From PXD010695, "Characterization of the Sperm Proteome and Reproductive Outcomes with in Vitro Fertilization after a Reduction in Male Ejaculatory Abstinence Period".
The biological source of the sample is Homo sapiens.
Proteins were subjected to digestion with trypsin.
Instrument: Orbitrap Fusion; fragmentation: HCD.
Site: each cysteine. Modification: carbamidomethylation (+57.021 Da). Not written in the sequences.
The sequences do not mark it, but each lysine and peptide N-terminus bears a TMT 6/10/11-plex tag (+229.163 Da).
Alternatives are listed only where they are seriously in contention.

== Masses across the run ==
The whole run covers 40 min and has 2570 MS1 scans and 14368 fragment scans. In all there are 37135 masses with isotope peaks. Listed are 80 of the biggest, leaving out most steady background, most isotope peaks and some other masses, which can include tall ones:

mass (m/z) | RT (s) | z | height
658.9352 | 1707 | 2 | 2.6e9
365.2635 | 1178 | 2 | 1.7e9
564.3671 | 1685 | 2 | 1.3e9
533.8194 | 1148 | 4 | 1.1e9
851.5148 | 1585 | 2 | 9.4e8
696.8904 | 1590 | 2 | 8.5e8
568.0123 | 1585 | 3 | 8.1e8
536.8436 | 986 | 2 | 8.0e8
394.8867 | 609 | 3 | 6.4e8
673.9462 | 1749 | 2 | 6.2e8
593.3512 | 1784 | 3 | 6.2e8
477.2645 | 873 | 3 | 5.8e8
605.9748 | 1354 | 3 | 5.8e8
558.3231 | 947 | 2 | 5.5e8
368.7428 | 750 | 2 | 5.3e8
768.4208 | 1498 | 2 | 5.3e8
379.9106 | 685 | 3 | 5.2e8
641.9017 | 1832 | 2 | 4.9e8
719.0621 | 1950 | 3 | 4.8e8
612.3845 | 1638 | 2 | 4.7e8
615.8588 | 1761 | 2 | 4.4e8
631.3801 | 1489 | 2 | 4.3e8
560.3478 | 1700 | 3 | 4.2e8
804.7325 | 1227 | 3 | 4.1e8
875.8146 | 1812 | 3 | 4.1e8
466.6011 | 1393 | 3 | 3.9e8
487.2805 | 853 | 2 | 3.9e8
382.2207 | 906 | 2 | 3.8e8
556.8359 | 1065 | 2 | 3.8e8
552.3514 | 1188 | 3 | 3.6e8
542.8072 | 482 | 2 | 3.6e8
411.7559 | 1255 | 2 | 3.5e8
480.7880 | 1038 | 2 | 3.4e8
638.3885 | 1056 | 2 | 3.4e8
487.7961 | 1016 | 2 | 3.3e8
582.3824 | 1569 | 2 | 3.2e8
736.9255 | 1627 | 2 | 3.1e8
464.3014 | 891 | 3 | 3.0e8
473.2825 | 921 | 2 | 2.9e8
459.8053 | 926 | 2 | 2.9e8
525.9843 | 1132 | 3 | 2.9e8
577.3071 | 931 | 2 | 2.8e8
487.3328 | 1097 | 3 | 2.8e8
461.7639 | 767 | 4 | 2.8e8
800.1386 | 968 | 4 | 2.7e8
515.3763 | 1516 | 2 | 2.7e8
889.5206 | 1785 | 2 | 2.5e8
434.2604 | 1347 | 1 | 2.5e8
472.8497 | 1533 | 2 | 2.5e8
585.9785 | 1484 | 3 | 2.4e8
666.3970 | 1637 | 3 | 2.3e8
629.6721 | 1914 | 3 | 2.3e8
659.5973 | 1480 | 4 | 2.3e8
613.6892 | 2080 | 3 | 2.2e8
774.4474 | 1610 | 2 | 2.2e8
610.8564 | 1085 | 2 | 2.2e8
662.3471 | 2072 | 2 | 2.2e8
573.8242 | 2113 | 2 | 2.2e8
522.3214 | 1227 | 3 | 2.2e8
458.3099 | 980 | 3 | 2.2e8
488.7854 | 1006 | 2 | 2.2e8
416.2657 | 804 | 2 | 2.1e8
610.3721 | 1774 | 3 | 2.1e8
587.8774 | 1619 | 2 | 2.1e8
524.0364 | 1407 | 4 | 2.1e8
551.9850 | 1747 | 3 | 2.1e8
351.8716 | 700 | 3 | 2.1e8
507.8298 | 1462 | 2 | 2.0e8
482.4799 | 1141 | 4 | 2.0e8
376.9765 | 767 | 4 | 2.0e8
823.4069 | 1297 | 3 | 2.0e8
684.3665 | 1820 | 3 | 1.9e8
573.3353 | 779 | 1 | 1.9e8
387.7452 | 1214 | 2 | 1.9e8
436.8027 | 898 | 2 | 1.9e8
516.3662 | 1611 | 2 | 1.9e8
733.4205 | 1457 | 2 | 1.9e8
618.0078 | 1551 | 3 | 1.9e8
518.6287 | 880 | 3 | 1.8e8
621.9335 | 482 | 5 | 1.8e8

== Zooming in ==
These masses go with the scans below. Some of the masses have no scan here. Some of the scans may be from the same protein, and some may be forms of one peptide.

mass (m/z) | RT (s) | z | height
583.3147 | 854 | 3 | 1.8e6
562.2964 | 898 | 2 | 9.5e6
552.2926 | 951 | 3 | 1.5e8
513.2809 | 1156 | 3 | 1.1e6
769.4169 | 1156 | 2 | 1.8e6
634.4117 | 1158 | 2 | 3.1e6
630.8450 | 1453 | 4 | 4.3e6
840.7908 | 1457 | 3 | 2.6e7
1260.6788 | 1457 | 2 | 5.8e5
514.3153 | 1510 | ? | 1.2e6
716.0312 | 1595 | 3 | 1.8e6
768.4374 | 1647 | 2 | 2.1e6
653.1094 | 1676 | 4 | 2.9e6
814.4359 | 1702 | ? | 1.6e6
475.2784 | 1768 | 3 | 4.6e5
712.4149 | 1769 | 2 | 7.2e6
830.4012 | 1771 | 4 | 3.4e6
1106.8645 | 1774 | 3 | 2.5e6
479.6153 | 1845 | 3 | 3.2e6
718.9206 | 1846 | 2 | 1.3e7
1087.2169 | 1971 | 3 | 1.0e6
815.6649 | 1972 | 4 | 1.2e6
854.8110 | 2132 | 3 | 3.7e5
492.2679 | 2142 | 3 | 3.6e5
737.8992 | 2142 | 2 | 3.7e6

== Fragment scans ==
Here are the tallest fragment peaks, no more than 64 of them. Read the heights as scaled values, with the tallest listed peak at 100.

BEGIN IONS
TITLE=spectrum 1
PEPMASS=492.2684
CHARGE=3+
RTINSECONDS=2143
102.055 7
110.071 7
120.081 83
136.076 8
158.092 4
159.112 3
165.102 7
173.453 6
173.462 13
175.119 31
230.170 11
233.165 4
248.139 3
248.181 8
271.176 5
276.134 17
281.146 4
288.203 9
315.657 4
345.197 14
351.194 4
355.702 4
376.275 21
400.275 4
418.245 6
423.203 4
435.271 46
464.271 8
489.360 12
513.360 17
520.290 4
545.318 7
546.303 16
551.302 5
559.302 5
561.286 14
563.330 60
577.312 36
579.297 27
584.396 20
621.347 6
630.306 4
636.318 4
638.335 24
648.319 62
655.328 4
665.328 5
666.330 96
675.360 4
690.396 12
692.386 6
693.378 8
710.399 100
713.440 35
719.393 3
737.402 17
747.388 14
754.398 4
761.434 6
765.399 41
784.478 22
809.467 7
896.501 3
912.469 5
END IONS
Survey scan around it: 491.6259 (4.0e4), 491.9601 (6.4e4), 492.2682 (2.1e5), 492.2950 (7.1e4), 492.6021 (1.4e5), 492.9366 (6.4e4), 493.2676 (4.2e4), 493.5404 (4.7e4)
Fragment assignments:
| m/z | ion |
|---|---|
| 120.08 | imm F |
| 158.09 | y1-NH3 |
| 175.12 | y1 |
| 230.17 | cleaved tag |
| 248.14 | internal-FQ-CO |
| 271.18 | y2-NH3 |
| 276.13 | internal-FQ |
| 288.20 | y2 |
| 345.20 | b1 |
| 355.70 | y5++ |
| 418.25 | y3-NH3 |
| 423.20 | internal-FQF |
| 435.27 | y3 |
| 464.27 | a2 |
| 545.32 | y4-H2O |
| 546.30 | y4-NH3 |
| 551.30 | a3 |
| 561.29 | b3-H2O |
| 563.33 | y4 |
| 579.30 | b3 |
| 638.34 | a4 |
| 648.32 | b4-H2O |
| 666.33 | b4 |
| 693.38 | y5-NH3 |
| 710.40 | y5 |
| 737.40 | a5 |
| 747.39 | b5-H2O |
| 765.40 | b5 |
| 809.47 | y6 |
| 896.50 | y7 |
| 912.47 | b6 |
Possible peptides:
* DFSSVFQFLR, 0.99

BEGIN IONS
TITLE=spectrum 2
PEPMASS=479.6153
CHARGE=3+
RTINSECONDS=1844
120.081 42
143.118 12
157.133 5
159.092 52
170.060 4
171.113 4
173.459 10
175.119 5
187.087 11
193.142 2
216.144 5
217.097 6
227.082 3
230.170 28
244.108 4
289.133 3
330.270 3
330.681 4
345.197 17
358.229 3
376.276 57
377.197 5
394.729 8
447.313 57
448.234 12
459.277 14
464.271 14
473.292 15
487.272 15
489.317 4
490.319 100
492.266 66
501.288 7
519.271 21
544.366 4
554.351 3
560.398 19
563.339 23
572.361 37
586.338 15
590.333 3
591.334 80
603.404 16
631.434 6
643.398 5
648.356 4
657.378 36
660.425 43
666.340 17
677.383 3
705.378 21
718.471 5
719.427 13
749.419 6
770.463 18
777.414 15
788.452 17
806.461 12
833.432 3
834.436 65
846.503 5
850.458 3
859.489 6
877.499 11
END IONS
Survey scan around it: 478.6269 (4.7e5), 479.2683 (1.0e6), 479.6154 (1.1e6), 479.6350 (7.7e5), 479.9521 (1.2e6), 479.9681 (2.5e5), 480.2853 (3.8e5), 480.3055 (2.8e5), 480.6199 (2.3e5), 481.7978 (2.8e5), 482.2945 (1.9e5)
Fragment assignments:
| m/z | ion |
|---|---|
| 120.08 | imm F |
| 143.12 | internal-GL-CO |
| 159.09 | imm W |
| 171.11 | internal-GL |
| 230.17 | cleaved tag |
| 244.11 | internal-WG |
| 345.20 | b1 |
| 376.28 | y1 |
| 464.27 | a2 |
| 473.29 | y6++ |
| 490.32 | y2 |
| 492.27 | b2 |
| 563.34 | a3 |
| 591.33 | b3 |
| 603.40 | y3 |
| 643.40 | y4-NH3 |
| 660.43 | y4 |
| 749.42 | a4 |
| 777.41 | b4 |
| 834.44 | b5 |
| 846.50 | y5 |
Possible peptides:
* DFVWGLNK, 0.99
Probably co-isolated: AASLFSAIAK (3+, m/z 479.64): y2 447.31, b3 459.28, y3 560.40, b4 572.36, y4 631.43, y5 718.47, b5 719.43, b6 806.46, b7 877.50

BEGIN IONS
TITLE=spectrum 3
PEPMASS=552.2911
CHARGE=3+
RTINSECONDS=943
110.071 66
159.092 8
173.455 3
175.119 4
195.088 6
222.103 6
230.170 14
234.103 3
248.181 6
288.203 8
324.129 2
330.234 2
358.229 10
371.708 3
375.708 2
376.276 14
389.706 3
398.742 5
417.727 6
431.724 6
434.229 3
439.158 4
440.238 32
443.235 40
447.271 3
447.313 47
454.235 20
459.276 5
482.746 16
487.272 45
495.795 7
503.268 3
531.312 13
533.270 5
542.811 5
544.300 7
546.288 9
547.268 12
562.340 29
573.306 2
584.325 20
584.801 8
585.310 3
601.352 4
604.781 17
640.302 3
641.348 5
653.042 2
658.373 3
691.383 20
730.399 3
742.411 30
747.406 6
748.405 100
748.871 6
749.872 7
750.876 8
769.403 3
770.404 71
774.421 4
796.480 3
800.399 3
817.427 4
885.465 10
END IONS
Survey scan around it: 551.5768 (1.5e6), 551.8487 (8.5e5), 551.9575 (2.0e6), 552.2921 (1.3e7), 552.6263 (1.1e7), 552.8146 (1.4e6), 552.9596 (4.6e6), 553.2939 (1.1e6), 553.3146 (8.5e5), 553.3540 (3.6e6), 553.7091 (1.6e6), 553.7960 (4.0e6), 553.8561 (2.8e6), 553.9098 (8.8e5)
Fragment assignments: no assignments
Possible peptides: not identified

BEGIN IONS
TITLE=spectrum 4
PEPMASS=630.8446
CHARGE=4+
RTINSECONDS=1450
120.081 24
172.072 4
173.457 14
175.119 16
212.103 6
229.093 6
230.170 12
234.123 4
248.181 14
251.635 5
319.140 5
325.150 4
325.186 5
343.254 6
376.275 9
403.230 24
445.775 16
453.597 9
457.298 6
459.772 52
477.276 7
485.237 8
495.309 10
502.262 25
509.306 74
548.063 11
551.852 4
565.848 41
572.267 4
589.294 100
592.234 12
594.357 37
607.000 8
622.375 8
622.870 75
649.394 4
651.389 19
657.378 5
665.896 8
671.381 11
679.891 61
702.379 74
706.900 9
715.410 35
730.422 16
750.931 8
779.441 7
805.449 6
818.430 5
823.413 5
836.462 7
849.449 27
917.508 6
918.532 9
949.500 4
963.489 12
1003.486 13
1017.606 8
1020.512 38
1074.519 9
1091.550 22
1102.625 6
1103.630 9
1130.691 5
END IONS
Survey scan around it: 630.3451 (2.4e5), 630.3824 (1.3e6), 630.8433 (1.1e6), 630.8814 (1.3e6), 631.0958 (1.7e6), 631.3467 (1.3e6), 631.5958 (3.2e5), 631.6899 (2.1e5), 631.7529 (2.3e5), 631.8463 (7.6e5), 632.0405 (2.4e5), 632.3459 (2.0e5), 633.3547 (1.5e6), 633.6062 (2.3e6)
Fragment assignments:
| m/z | ion |
|---|---|
| 120.08 | imm F |
| 172.07 | internal-GN |
| 175.12 | y1 |
| 212.10 | internal-PN |
| 229.09 | internal-NN |
| 230.17 | cleaved tag |
| 251.64 | y4++ |
| 319.14 | internal-GNF |
| 325.19 | internal-PNI |
| 403.23 | b6++ |
| 457.30 | b3 |
| 459.77 | b7++ |
| 485.24 | y4-NH3 |
| 502.26 | y4 |
| 509.31 | b8++ |
| 565.85 | b9++ |
| 572.27 | y5-NH3 |
| 589.29 | y5 |
| 594.36 | b4 |
| 622.87 | b10++ |
| 671.38 | b11-NH3++ |
| 679.89 | b11++ |
| 702.38 | y6 |
| 706.90 | b12-NH3++ |
| 715.41 | b12++ |
| 750.93 | b13++ |
| 779.44 | b14++ |
| 805.45 | b6 |
| 836.46 | b15++ |
| 849.45 | y7 |
| 918.53 | b7 |
| 963.49 | y8 |
| 1003.49 | y9-NH3 |
| 1017.61 | b8 |
| 1020.51 | y9 |
| 1074.52 | y10-NH3 |
| 1091.55 | y10 |
| 1130.69 | b9 |
Possible peptides:
* VAGHPNIVINNAAGNFISPTER, 0.99

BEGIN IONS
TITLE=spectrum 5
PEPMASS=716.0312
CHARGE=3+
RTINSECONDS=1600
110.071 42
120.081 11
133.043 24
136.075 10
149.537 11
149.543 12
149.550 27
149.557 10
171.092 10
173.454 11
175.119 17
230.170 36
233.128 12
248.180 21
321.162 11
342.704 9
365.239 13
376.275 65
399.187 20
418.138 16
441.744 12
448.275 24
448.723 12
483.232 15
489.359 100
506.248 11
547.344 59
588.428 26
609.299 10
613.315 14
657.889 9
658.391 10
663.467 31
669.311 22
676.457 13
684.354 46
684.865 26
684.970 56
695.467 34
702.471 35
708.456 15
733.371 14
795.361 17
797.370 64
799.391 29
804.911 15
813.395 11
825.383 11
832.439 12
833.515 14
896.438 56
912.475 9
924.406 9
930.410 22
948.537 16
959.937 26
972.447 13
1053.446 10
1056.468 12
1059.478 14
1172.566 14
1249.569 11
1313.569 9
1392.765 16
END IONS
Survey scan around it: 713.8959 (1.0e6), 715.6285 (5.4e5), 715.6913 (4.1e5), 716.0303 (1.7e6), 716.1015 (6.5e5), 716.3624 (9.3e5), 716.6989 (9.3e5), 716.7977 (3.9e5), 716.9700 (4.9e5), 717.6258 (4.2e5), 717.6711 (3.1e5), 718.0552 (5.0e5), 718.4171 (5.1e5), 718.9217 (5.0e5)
Fragment assignments:
| m/z | ion |
|---|---|
| 133.04 | imm C(cam) |
| 136.08 | imm Y |
| 230.17 | cleaved tag |
| 376.28 | y1 |
| 418.14 | internal-CAAD |
| 489.36 | y2 |
| 506.25 | b2 |
| 588.43 | y3 |
| 669.31 | b3 |
| 702.47 | y4 |
| 733.37 | b4-CH4SO |
| 797.37 | b4 |
| 832.44 | b5-CH4SO |
| 833.52 | y5 |
| 896.44 | b5 |
| 948.54 | y6 |
| 1056.47 | b6 |
| 1249.57 | b9-CH4SO |
| 1313.57 | b9 |
Possible peptides:
* M(ox)EYQVCAADMNVLK, 0.99

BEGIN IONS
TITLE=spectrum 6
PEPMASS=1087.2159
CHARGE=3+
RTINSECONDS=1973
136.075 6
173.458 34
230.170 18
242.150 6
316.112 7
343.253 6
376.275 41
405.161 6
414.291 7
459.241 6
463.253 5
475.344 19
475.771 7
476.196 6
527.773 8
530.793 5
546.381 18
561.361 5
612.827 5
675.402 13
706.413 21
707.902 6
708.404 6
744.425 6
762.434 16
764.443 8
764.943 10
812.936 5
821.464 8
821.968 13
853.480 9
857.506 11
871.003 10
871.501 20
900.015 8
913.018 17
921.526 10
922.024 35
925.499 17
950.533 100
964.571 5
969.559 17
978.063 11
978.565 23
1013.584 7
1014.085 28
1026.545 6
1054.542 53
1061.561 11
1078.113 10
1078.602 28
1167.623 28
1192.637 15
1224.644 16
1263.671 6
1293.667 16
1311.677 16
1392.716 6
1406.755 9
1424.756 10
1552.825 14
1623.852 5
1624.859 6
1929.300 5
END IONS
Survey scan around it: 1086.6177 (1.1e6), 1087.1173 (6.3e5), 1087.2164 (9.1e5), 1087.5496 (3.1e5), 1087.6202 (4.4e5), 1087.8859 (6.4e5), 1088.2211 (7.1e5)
Fragment assignments:
| m/z | ion |
|---|---|
| 136.08 | imm Y |
| 230.17 | cleaved tag |
| 242.15 | internal-LQ |
| 316.11 | internal-AED |
| 343.25 | b1 |
| 376.28 | y1 |
| 405.16 | internal-PFC |
| 414.29 | b2 |
| 475.34 | y2 |
| 475.77 | y6++ |
| 476.20 | internal-PFCA |
| 546.38 | y3 |
| 561.36 | b3 |
| 675.40 | b4 |
| 706.41 | y4 |
| 744.43 | b5-H2O |
| 762.43 | b5 |
| 853.48 | y5 |
| 925.50 | b6 |
| 950.53 | y6 |
| 1026.55 | a7 |
| 1054.54 | b7 |
| 1061.56 | y7-NH3 |
| 1078.60 | y7 |
| 1167.62 | b8 |
| 1192.64 | y8 |
| 1224.64 | b9 |
| 1263.67 | y9 |
| 1293.67 | b10-H2O |
| 1311.68 | b10 |
| 1392.72 | y10 |
| 1406.76 | b11-H2O |
| 1424.76 | b11 |
| 1552.83 | b12 |
| 1623.85 | b13 |
| 1624.86 | b13 isotope |
Possible peptides:
* IAFNSYELGSLQAEDEANQPFCAVK, 0.99

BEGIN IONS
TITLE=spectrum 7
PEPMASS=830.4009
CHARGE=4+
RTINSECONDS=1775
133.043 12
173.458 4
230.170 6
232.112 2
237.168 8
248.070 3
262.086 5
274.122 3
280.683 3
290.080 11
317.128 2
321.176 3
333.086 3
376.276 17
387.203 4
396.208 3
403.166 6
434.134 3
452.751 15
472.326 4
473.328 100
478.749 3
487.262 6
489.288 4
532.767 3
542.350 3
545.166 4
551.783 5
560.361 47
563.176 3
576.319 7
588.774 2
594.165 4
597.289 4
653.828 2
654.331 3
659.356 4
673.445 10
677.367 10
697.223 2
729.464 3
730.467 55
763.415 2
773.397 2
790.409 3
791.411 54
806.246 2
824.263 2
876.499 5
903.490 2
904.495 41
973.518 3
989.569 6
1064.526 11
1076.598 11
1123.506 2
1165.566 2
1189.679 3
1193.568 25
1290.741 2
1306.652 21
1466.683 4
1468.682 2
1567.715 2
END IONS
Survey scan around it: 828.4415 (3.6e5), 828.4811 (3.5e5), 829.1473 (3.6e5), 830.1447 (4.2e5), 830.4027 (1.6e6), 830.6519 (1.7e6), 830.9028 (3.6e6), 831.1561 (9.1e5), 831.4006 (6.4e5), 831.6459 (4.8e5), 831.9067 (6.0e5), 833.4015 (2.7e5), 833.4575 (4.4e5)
Fragment assignments:
| m/z | ion |
|---|---|
| 133.04 | imm C(cam) |
| 230.17 | cleaved tag |
| 237.17 | y2++ |
| 248.07 | internal-SC |
| 262.09 | internal-CT |
| 274.12 | internal-IC |
| 280.68 | y3++ |
| 290.08 | internal-CE |
| 317.13 | internal-CVG |
| 333.09 | internal-CGD |
| 376.28 | y1 |
| 403.17 | internal-ICE |
| 434.13 | internal-TCGD |
| 473.33 | y2 |
| 489.29 | b3 |
| 542.35 | y3-H2O |
| 560.36 | y3 |
| 576.32 | b4 |
| 659.36 | b5-H2O |
| 673.45 | y4 |
| 677.37 | b5 |
| 730.47 | y5 |
| 763.42 | a6 |
| 773.40 | b6-H2O |
| 791.41 | b6 |
| 876.50 | a7 |
| 904.50 | b7 |
| 989.57 | y7 |
| 1064.53 | b8 |
| 1076.60 | y8 |
| 1165.57 | a9 |
| 1189.68 | y9 |
| 1193.57 | b9 |
| 1290.74 | y10 |
| 1306.65 | b10 |
| 1466.68 | b11 |
Possible peptides:
* ASTSTNICELCTCGDETLSCVGLSPK, 0.99

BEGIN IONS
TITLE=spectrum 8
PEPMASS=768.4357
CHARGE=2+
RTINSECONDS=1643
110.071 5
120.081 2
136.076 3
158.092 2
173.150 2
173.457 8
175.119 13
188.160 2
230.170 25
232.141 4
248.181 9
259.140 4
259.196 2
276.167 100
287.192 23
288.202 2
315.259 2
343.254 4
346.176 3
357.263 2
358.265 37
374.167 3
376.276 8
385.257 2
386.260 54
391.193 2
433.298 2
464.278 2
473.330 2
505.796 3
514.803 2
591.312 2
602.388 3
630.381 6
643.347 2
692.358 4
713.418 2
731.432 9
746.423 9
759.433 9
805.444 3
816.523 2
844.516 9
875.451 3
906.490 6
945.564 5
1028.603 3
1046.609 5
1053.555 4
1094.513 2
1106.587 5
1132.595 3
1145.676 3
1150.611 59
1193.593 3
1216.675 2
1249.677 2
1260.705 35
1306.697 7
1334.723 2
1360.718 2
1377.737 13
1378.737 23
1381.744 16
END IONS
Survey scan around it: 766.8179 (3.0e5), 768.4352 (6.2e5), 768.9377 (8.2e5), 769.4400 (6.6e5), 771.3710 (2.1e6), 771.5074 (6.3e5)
Fragment assignments:
| m/z | ion |
|---|---|
| 120.08 | imm F |
| 158.09 | y1-NH3 |
| 175.12 | y1 |
| 230.17 | cleaved tag |
| 259.14 | y2-NH3 |
| 259.20 | a1 |
| 276.17 | y2 |
| 287.19 | b1 |
| 346.18 | internal-PFT |
| 358.27 | a2 |
| 374.17 | y3-NH3 |
| 386.26 | b2 |
| 391.19 | y3 |
| 591.31 | y5 |
| 602.39 | a4 |
| 630.38 | b4 |
| 692.36 | y6 |
| 713.42 | b5-H2O |
| 731.43 | b5 |
| 759.43 | precursor-H2O++ |
| 805.44 | y7 |
| 816.52 | a6 |
| 844.52 | b6 |
| 906.49 | y8 |
| 945.56 | b7 |
| 1028.60 | b8-H2O |
| 1046.61 | b8 |
| 1053.56 | y9 |
| 1132.60 | y10-H2O |
| 1145.68 | b9 |
| 1150.61 | y10 |
| 1249.68 | y11 |
| 1260.71 | b10 |
Possible peptides:
* GVPFTLTTVDTR, 0.99

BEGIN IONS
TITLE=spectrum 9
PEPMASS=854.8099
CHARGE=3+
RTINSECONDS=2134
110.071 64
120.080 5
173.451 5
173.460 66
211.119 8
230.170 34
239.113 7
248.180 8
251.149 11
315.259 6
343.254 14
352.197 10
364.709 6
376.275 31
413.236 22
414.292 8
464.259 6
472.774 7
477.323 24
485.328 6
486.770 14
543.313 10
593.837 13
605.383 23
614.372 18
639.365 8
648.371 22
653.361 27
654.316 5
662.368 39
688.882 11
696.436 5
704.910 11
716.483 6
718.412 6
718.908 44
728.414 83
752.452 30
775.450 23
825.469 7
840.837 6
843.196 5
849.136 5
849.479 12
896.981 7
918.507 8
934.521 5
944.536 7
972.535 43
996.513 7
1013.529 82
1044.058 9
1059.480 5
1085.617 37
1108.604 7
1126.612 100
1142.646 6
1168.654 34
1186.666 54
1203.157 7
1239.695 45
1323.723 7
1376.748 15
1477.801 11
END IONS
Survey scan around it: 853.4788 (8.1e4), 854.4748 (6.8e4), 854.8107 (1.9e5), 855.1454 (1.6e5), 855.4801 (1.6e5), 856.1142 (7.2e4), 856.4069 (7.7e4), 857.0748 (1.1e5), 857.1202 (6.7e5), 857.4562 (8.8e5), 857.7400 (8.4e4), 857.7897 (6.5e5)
Fragment assignments:
| m/z | ion |
|---|---|
| 110.07 | imm H |
| 120.08 | imm F |
| 211.12 | internal-TH-CO |
| 230.17 | cleaved tag |
| 239.11 | internal-TH |
| 251.15 | internal-HL |
| 315.26 | a1 |
| 343.25 | b1 |
| 352.20 | internal-LTH |
| 376.28 | y1 |
| 414.29 | b2 |
| 477.32 | y2 |
| 485.33 | b3 |
| 605.38 | y3 |
| 614.37 | b4 |
| 653.36 | b10-H2O++ |
| 662.37 | b10++ |
| 688.88 | y9++ |
| 718.91 | b11++ |
| 728.41 | b5 |
| 752.45 | y4 |
| 775.45 | b12++ |
| 825.47 | b6 |
| 849.14 | precursor-NH3+++ |
| 849.48 | precursor-NH3+++ isotope |
| 896.98 | b14-H2O++ |
| 944.54 | a7 |
| 972.54 | b7 |
| 1013.53 | y6 |
| 1085.62 | b8 |
| 1108.60 | y7-H2O |
| 1126.61 | y7 |
| 1168.65 | b9-H2O |
| 1186.67 | b9 |
| 1239.70 | y8 |
| 1323.72 | b10 |
| 1376.75 | y9 |
| 1477.80 | y10 |
Possible peptides:
* LAAENPFLTHLICTFQTK, 0.99

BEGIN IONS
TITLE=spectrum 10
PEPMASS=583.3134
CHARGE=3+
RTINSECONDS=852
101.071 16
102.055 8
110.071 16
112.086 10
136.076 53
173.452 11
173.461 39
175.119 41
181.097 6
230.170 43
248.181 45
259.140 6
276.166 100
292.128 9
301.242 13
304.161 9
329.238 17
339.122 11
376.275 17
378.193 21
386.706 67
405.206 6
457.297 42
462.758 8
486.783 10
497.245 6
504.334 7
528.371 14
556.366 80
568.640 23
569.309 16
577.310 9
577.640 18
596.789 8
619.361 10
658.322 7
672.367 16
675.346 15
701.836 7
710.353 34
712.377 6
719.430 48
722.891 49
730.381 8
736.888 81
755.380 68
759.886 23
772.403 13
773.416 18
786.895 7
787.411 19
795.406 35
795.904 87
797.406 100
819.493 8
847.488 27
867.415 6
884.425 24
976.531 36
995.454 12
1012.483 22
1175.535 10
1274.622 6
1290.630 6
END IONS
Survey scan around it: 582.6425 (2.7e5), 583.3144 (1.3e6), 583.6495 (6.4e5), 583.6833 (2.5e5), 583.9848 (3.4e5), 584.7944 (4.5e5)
Fragment assignments:
| m/z | ion |
|---|---|
| 101.07 | imm Q |
| 102.06 | imm E |
| 112.09 | imm R-NH3 |
| 136.08 | imm Y |
| 175.12 | y1 |
| 230.17 | cleaved tag |
| 259.14 | y2-NH3 |
| 276.17 | y2 |
| 292.13 | internal-YQ |
| 301.24 | a1 |
| 329.24 | b1 |
| 378.19 | y6-NH3++ |
| 386.71 | y6++ |
| 405.21 | y3 |
| 457.30 | b2 |
| 497.25 | internal-EPNR |
| 528.37 | a3 |
| 556.37 | b3 |
| 577.31 | precursor-H2O+++ |
| 577.64 | precursor-NH3+++ |
| 596.79 | y9++ |
| 658.32 | y5-NH3 |
| 672.37 | b9++ |
| 701.84 | y11-NH3++ |
| 710.35 | y11++ |
| 719.43 | b4 |
| 736.89 | b10++ |
| 755.38 | y6-NH3 |
| 772.40 | y6 |
| 787.41 | b11++ |
| 819.49 | a5 |
| 847.49 | b5 |
| 884.43 | y7-NH3 |
| 976.53 | b6 |
| 1012.48 | y8-NH3 |
| 1175.54 | y9-NH3 |
| 1274.62 | y10-NH3 |
Possible peptides:
* VQVYQEPNRETR, 0.99

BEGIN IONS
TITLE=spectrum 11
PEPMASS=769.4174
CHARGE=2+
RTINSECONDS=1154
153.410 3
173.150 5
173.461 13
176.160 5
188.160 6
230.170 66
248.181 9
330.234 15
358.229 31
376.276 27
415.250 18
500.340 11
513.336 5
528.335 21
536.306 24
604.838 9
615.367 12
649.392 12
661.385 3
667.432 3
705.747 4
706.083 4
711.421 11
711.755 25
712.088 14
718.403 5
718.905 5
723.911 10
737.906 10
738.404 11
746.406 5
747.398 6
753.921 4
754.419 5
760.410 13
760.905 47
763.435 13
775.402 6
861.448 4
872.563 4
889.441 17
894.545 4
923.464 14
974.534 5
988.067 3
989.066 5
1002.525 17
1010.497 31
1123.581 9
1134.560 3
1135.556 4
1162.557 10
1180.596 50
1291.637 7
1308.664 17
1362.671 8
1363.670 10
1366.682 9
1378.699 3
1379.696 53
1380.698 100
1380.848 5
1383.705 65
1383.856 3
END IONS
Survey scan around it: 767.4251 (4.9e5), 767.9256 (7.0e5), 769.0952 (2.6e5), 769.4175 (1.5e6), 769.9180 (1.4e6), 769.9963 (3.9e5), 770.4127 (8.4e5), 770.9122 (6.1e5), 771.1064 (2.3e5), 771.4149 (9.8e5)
Fragment assignments:
| m/z | ion |
|---|---|
| 230.17 | cleaved tag |
| 330.23 | a1 |
| 358.23 | b1 |
| 376.28 | y1 |
| 415.25 | b2 |
| 500.34 | a3 |
| 528.34 | b3 |
| 536.31 | y2 |
| 615.37 | b4 |
| 649.39 | y3 |
| 746.41 | y4-NH3 |
| 747.40 | a5 |
| 760.41 | precursor-H2O++ |
| 760.91 | precursor-NH3++ |
| 763.44 | y4 |
| 775.40 | b5 |
| 861.45 | a6 |
| 889.44 | b6 |
| 923.46 | y5 |
| 974.53 | a7 |
| 1002.53 | b7 |
| 1010.50 | y6 |
| 1123.58 | y7 |
| 1134.56 | a8 |
| 1135.56 | a8 isotope |
| 1162.56 | b8 |
| 1180.60 | y8 |
Possible peptides:
* QGLSCNLCK, 0.99

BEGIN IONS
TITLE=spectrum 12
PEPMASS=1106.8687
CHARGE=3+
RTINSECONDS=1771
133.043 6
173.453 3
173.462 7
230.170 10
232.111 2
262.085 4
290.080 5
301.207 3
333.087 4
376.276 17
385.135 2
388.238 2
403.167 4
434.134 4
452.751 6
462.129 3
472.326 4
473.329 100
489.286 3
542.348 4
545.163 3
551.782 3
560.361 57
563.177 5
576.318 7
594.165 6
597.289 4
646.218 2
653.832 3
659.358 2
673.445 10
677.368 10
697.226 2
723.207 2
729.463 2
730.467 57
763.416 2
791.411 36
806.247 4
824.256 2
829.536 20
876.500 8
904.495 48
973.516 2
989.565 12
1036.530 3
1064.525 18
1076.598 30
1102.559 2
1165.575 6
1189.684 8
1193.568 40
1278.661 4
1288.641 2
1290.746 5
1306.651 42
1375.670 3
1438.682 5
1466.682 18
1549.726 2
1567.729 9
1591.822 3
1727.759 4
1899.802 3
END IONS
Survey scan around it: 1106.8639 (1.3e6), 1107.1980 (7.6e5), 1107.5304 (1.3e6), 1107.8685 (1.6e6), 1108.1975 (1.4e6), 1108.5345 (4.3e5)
Same neutral mass as scan 7, in a different charge state and at about the same time. Recurring here: that scan's y1, y2, y3, y4, y5, y7, y8 and y9.
Fragment assignments:
| m/z | ion |
|---|---|
| 133.04 | imm C(cam) |
| 230.17 | cleaved tag |
| 262.09 | internal-CT |
| 290.08 | internal-CE |
| 301.21 | b1 |
| 333.09 | internal-CGD |
| 376.28 | y1 |
| 388.24 | b2 |
| 403.17 | internal-ICE |
| 434.13 | internal-TCGD |
| 462.13 | internal-CGDE |
| 473.33 | y2 |
| 489.29 | b3 |
| 542.35 | y3-H2O |
| 560.36 | y3 |
| 576.32 | b4 |
| 659.36 | b5-H2O |
| 673.45 | y4 |
| 677.37 | b5 |
| 730.47 | y5 |
| 763.42 | a6 |
| 791.41 | b6 |
| 829.54 | y6 |
| 876.50 | a7 |
| 904.50 | b7 |
| 989.57 | y7 |
| 1036.53 | a8 |
| 1064.53 | b8 |
| 1076.60 | y8 |
| 1165.58 | a9 |
| 1189.68 | y9 |
| 1193.57 | b9 |
| 1278.66 | a10 |
| 1288.64 | b10-H2O |
| 1306.65 | b10 |
| 1438.68 | a11 |
| 1466.68 | b11 |
| 1549.73 | b12-H2O |
| 1567.73 | b12 |
| 1591.82 | y13 |
| 1727.76 | b13 |
| 1899.80 | b15 |
Possible peptides:
* ASTSTNICELCTCGDETLSCVGLSPK, 0.99

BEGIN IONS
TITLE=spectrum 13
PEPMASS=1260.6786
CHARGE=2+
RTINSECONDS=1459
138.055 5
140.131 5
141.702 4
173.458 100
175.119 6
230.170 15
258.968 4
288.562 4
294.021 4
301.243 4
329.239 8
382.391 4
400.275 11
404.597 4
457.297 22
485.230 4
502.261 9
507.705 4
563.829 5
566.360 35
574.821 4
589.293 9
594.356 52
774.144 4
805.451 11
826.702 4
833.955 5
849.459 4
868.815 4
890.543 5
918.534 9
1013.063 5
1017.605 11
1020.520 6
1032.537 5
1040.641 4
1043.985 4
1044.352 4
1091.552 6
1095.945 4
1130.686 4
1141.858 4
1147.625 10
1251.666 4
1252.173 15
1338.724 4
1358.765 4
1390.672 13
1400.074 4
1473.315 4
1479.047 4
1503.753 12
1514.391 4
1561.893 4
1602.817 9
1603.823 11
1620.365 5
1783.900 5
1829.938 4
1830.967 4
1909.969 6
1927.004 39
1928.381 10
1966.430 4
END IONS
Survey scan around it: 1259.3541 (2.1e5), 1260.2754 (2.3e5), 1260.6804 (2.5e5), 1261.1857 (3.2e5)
The same neutral mass as scan 4, in a different charge state and at about the same time. The peaks in common include that scan's b7, b8, b9, y1, y4, y5, y9 and y10.
Fragment assignments:
| m/z | ion |
|---|---|
| 175.12 | y1 |
| 230.17 | cleaved tag |
| 301.24 | a1 |
| 329.24 | b1 |
| 400.28 | b2 |
| 457.30 | b3 |
| 485.23 | y4-NH3 |
| 502.26 | y4 |
| 566.36 | a4 |
| 589.29 | y5 |
| 594.36 | b4 |
| 805.45 | b6 |
| 890.54 | a7 |
| 918.53 | b7 |
| 1017.61 | b8 |
| 1020.52 | y9 |
| 1032.54 | y19++ |
| 1091.55 | y10 |
| 1130.69 | b9 |
| 1251.67 | precursor-H2O++ |
| 1252.17 | precursor-NH3++ |
| 1358.77 | b11 |
| 1390.67 | y13 |
| 1503.75 | y14 |
| 1602.82 | y15 |
| 1603.82 | y15 isotope |
| 1829.94 | y17 |
| 1909.97 | y18-NH3 |
| 1927.00 | y18 |
Possible peptides:
* VAGHPNIVINNAAGNFISPTER, 0.99

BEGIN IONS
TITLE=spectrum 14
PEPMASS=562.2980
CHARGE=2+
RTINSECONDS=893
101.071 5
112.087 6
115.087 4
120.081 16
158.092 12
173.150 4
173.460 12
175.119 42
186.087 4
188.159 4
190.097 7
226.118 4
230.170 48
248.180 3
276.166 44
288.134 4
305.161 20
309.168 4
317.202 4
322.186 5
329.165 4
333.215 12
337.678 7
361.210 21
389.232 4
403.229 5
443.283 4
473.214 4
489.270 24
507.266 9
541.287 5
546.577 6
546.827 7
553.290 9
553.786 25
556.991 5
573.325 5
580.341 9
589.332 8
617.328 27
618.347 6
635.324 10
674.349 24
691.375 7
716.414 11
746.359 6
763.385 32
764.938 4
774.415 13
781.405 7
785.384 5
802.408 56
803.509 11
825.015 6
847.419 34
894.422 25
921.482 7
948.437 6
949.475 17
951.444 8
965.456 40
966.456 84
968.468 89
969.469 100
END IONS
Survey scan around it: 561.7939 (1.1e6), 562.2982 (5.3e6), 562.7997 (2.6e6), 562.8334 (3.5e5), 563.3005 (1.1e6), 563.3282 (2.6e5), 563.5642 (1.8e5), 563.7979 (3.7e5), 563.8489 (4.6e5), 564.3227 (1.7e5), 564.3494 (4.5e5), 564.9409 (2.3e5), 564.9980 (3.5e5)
Fragment assignments:
| m/z | ion |
|---|---|
| 101.07 | imm Q |
| 112.09 | imm R-NH3 |
| 120.08 | imm F |
| 158.09 | y1-NH3 |
| 175.12 | y1 |
| 230.17 | cleaved tag |
| 305.16 | y2-NH3 |
| 322.19 | y2 |
| 333.22 | a1 |
| 361.21 | b1 |
| 489.27 | b2 |
| 507.27 | y4 |
| 553.29 | precursor-H2O++ |
| 553.79 | precursor-NH3++ |
| 589.33 | a3 |
| 617.33 | b3 |
| 635.32 | y5 |
| 674.35 | b4 |
| 746.36 | y6-NH3 |
| 763.39 | y6 |
| 774.42 | a5 |
| 785.38 | b5-NH3 |
| 802.41 | b5 |
| 921.48 | a6 |
| 949.48 | b6 |
Possible peptides:
* MQQGQFR, 0.99

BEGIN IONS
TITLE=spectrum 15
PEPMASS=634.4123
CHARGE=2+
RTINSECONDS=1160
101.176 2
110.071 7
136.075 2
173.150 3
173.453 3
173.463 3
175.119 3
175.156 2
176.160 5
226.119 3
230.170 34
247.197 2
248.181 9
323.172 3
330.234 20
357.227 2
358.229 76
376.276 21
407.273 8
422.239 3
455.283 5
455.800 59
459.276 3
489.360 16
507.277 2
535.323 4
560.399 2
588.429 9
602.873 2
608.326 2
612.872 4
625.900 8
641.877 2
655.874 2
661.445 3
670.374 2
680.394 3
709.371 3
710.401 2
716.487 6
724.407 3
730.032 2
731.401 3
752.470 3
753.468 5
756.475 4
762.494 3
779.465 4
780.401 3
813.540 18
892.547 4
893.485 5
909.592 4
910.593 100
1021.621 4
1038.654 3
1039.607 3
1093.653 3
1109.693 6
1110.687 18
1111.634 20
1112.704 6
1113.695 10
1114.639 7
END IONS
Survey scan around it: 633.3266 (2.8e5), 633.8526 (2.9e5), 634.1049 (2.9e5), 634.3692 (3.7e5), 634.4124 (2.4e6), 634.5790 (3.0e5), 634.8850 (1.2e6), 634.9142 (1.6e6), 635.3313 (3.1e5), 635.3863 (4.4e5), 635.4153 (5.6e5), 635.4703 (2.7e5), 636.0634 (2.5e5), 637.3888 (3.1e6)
Fragment assignments:
| m/z | ion |
|---|---|
| 226.12 | internal-PQ |
| 230.17 | cleaved tag |
| 323.17 | internal-PPQ |
| 330.23 | a1 |
| 358.23 | b1 |
| 376.28 | y1 |
| 407.27 | y5++ |
| 422.24 | internal-PPQV |
| 455.28 | b2 |
| 455.80 | y6++ |
| 489.36 | y2 |
| 535.32 | internal-PPQVL |
| 588.43 | y3 |
| 625.90 | precursor-NH3++ |
| 680.39 | b4 |
| 716.49 | y4 |
| 779.47 | b5 |
| 813.54 | y5 |
| 892.55 | b6 |
| 910.59 | y6 |
Possible peptides:
* QPPQVLK, 0.99
Probably co-isolated: GGYTTALK (2+, m/z 634.89): b3 507.28, y3 560.40, b4 608.33, y4 661.45, b5 709.37, y5 762.49

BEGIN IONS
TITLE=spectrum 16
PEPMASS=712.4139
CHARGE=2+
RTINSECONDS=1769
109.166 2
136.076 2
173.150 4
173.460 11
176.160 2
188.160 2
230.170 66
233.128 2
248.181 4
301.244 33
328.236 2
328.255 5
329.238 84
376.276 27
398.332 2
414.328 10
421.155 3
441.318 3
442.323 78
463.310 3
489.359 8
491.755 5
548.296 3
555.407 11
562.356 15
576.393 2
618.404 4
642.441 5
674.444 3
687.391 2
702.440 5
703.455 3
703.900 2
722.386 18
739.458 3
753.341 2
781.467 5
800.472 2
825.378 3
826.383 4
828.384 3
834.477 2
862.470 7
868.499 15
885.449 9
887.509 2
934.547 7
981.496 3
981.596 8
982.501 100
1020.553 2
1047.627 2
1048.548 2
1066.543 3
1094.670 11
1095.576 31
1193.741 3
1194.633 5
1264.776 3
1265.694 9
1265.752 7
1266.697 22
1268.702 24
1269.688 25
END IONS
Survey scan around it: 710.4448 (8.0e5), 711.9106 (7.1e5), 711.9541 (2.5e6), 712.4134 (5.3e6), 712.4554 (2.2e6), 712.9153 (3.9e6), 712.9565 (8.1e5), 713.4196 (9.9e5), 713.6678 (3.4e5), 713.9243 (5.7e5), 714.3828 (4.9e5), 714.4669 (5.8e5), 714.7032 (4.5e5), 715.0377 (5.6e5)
Fragment assignments:
| m/z | ion |
|---|---|
| 136.08 | imm Y |
| 230.17 | cleaved tag |
| 301.24 | a1 |
| 329.24 | b1 |
| 376.28 | y1 |
| 414.33 | a2 |
| 421.16 | internal-PYC |
| 442.32 | b2 |
| 491.76 | y5++ |
| 548.30 | y6++ |
| 562.36 | y2 |
| 674.44 | a4 |
| 702.44 | b4 |
| 703.90 | precursor-NH3++ |
| 722.39 | y3 |
| 834.48 | a5 |
| 862.47 | b5 |
| 885.45 | y4 |
| 982.50 | y5 |
| 1020.55 | a6 |
| 1048.55 | b6 |
| 1095.58 | y6 |
Possible peptides:
* VLPYCWK, 0.99
Probably co-isolated: VLISYELK (2+, m/z 711.95): y2 489.36, b3 555.41, y3 618.40, b4 642.44, y4 781.47, y5 868.50, b6 934.55, b7 1047.63, y7 1094.67

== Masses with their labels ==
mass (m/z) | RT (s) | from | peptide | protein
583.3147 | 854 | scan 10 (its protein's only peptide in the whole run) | VQVYQEPNRETR | PRPSAP2 (rests on one peptide)
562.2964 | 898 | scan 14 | MQQGQFR | RIBC1
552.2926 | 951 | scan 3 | not assigned | -
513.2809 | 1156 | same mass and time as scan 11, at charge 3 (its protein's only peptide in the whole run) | QGLSCNLCK | DGKA (rests on one peptide)
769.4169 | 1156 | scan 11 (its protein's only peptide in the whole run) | QGLSCNLCK | DGKA (rests on one peptide)
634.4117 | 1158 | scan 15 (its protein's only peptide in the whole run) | QPPQVLK | STAT5B (or a close relative) (rests on one peptide)
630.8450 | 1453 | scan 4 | VAGHPNIVINNAAGNFISPTER | DECR1
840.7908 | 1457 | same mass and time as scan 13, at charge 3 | VAGHPNIVINNAAGNFISPTER | DECR1
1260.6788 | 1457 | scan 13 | VAGHPNIVINNAAGNFISPTER | DECR1
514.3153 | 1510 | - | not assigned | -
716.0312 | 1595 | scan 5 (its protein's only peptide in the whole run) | M(ox)EYQVCAADMNVLK | THNSL1 (rests on one peptide)
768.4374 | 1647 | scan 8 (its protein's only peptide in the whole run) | GVPFTLTTVDTR | CLIC3 (rests on one peptide)
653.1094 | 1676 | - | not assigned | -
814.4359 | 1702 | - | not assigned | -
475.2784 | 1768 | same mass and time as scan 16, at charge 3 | VLPYCWK | RIBC1
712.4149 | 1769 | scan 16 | VLPYCWK | RIBC1
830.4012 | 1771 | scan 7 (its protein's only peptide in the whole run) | ASTSTNICELCTCGDETLSCVGLSPK | LRRC37B (rests on one peptide)
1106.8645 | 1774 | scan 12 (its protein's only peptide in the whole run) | ASTSTNICELCTCGDETLSCVGLSPK | LRRC37B (rests on one peptide)
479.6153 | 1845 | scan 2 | DFVWGLNK | PRKCD
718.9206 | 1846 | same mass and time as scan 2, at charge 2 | DFVWGLNK | PRKCD
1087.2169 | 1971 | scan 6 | IAFNSYELGSLQAEDEANQPFCAVK | PRKCD
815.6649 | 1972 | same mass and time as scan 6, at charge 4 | IAFNSYELGSLQAEDEANQPFCAVK | PRKCD
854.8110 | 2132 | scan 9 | LAAENPFLTHLICTFQTK | PRKCD
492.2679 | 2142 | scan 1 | DFSSVFQFLR | HIBADH
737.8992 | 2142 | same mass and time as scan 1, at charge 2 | DFSSVFQFLR | HIBADH

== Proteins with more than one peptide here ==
- Scans 2, 6 and 9: 3 peptides of Protein kinase C delta type (PRKCD, Q05655). These scans cover residues 7-31, 177-184 and 403-420 of its 676 residues.
- Scans 14 and 16: 2 peptides of RIB43A-like with coiled-coils protein 1 (RIBC1, Q8N443). These scans cover residues 155-161 and 269-275 of its 379 residues.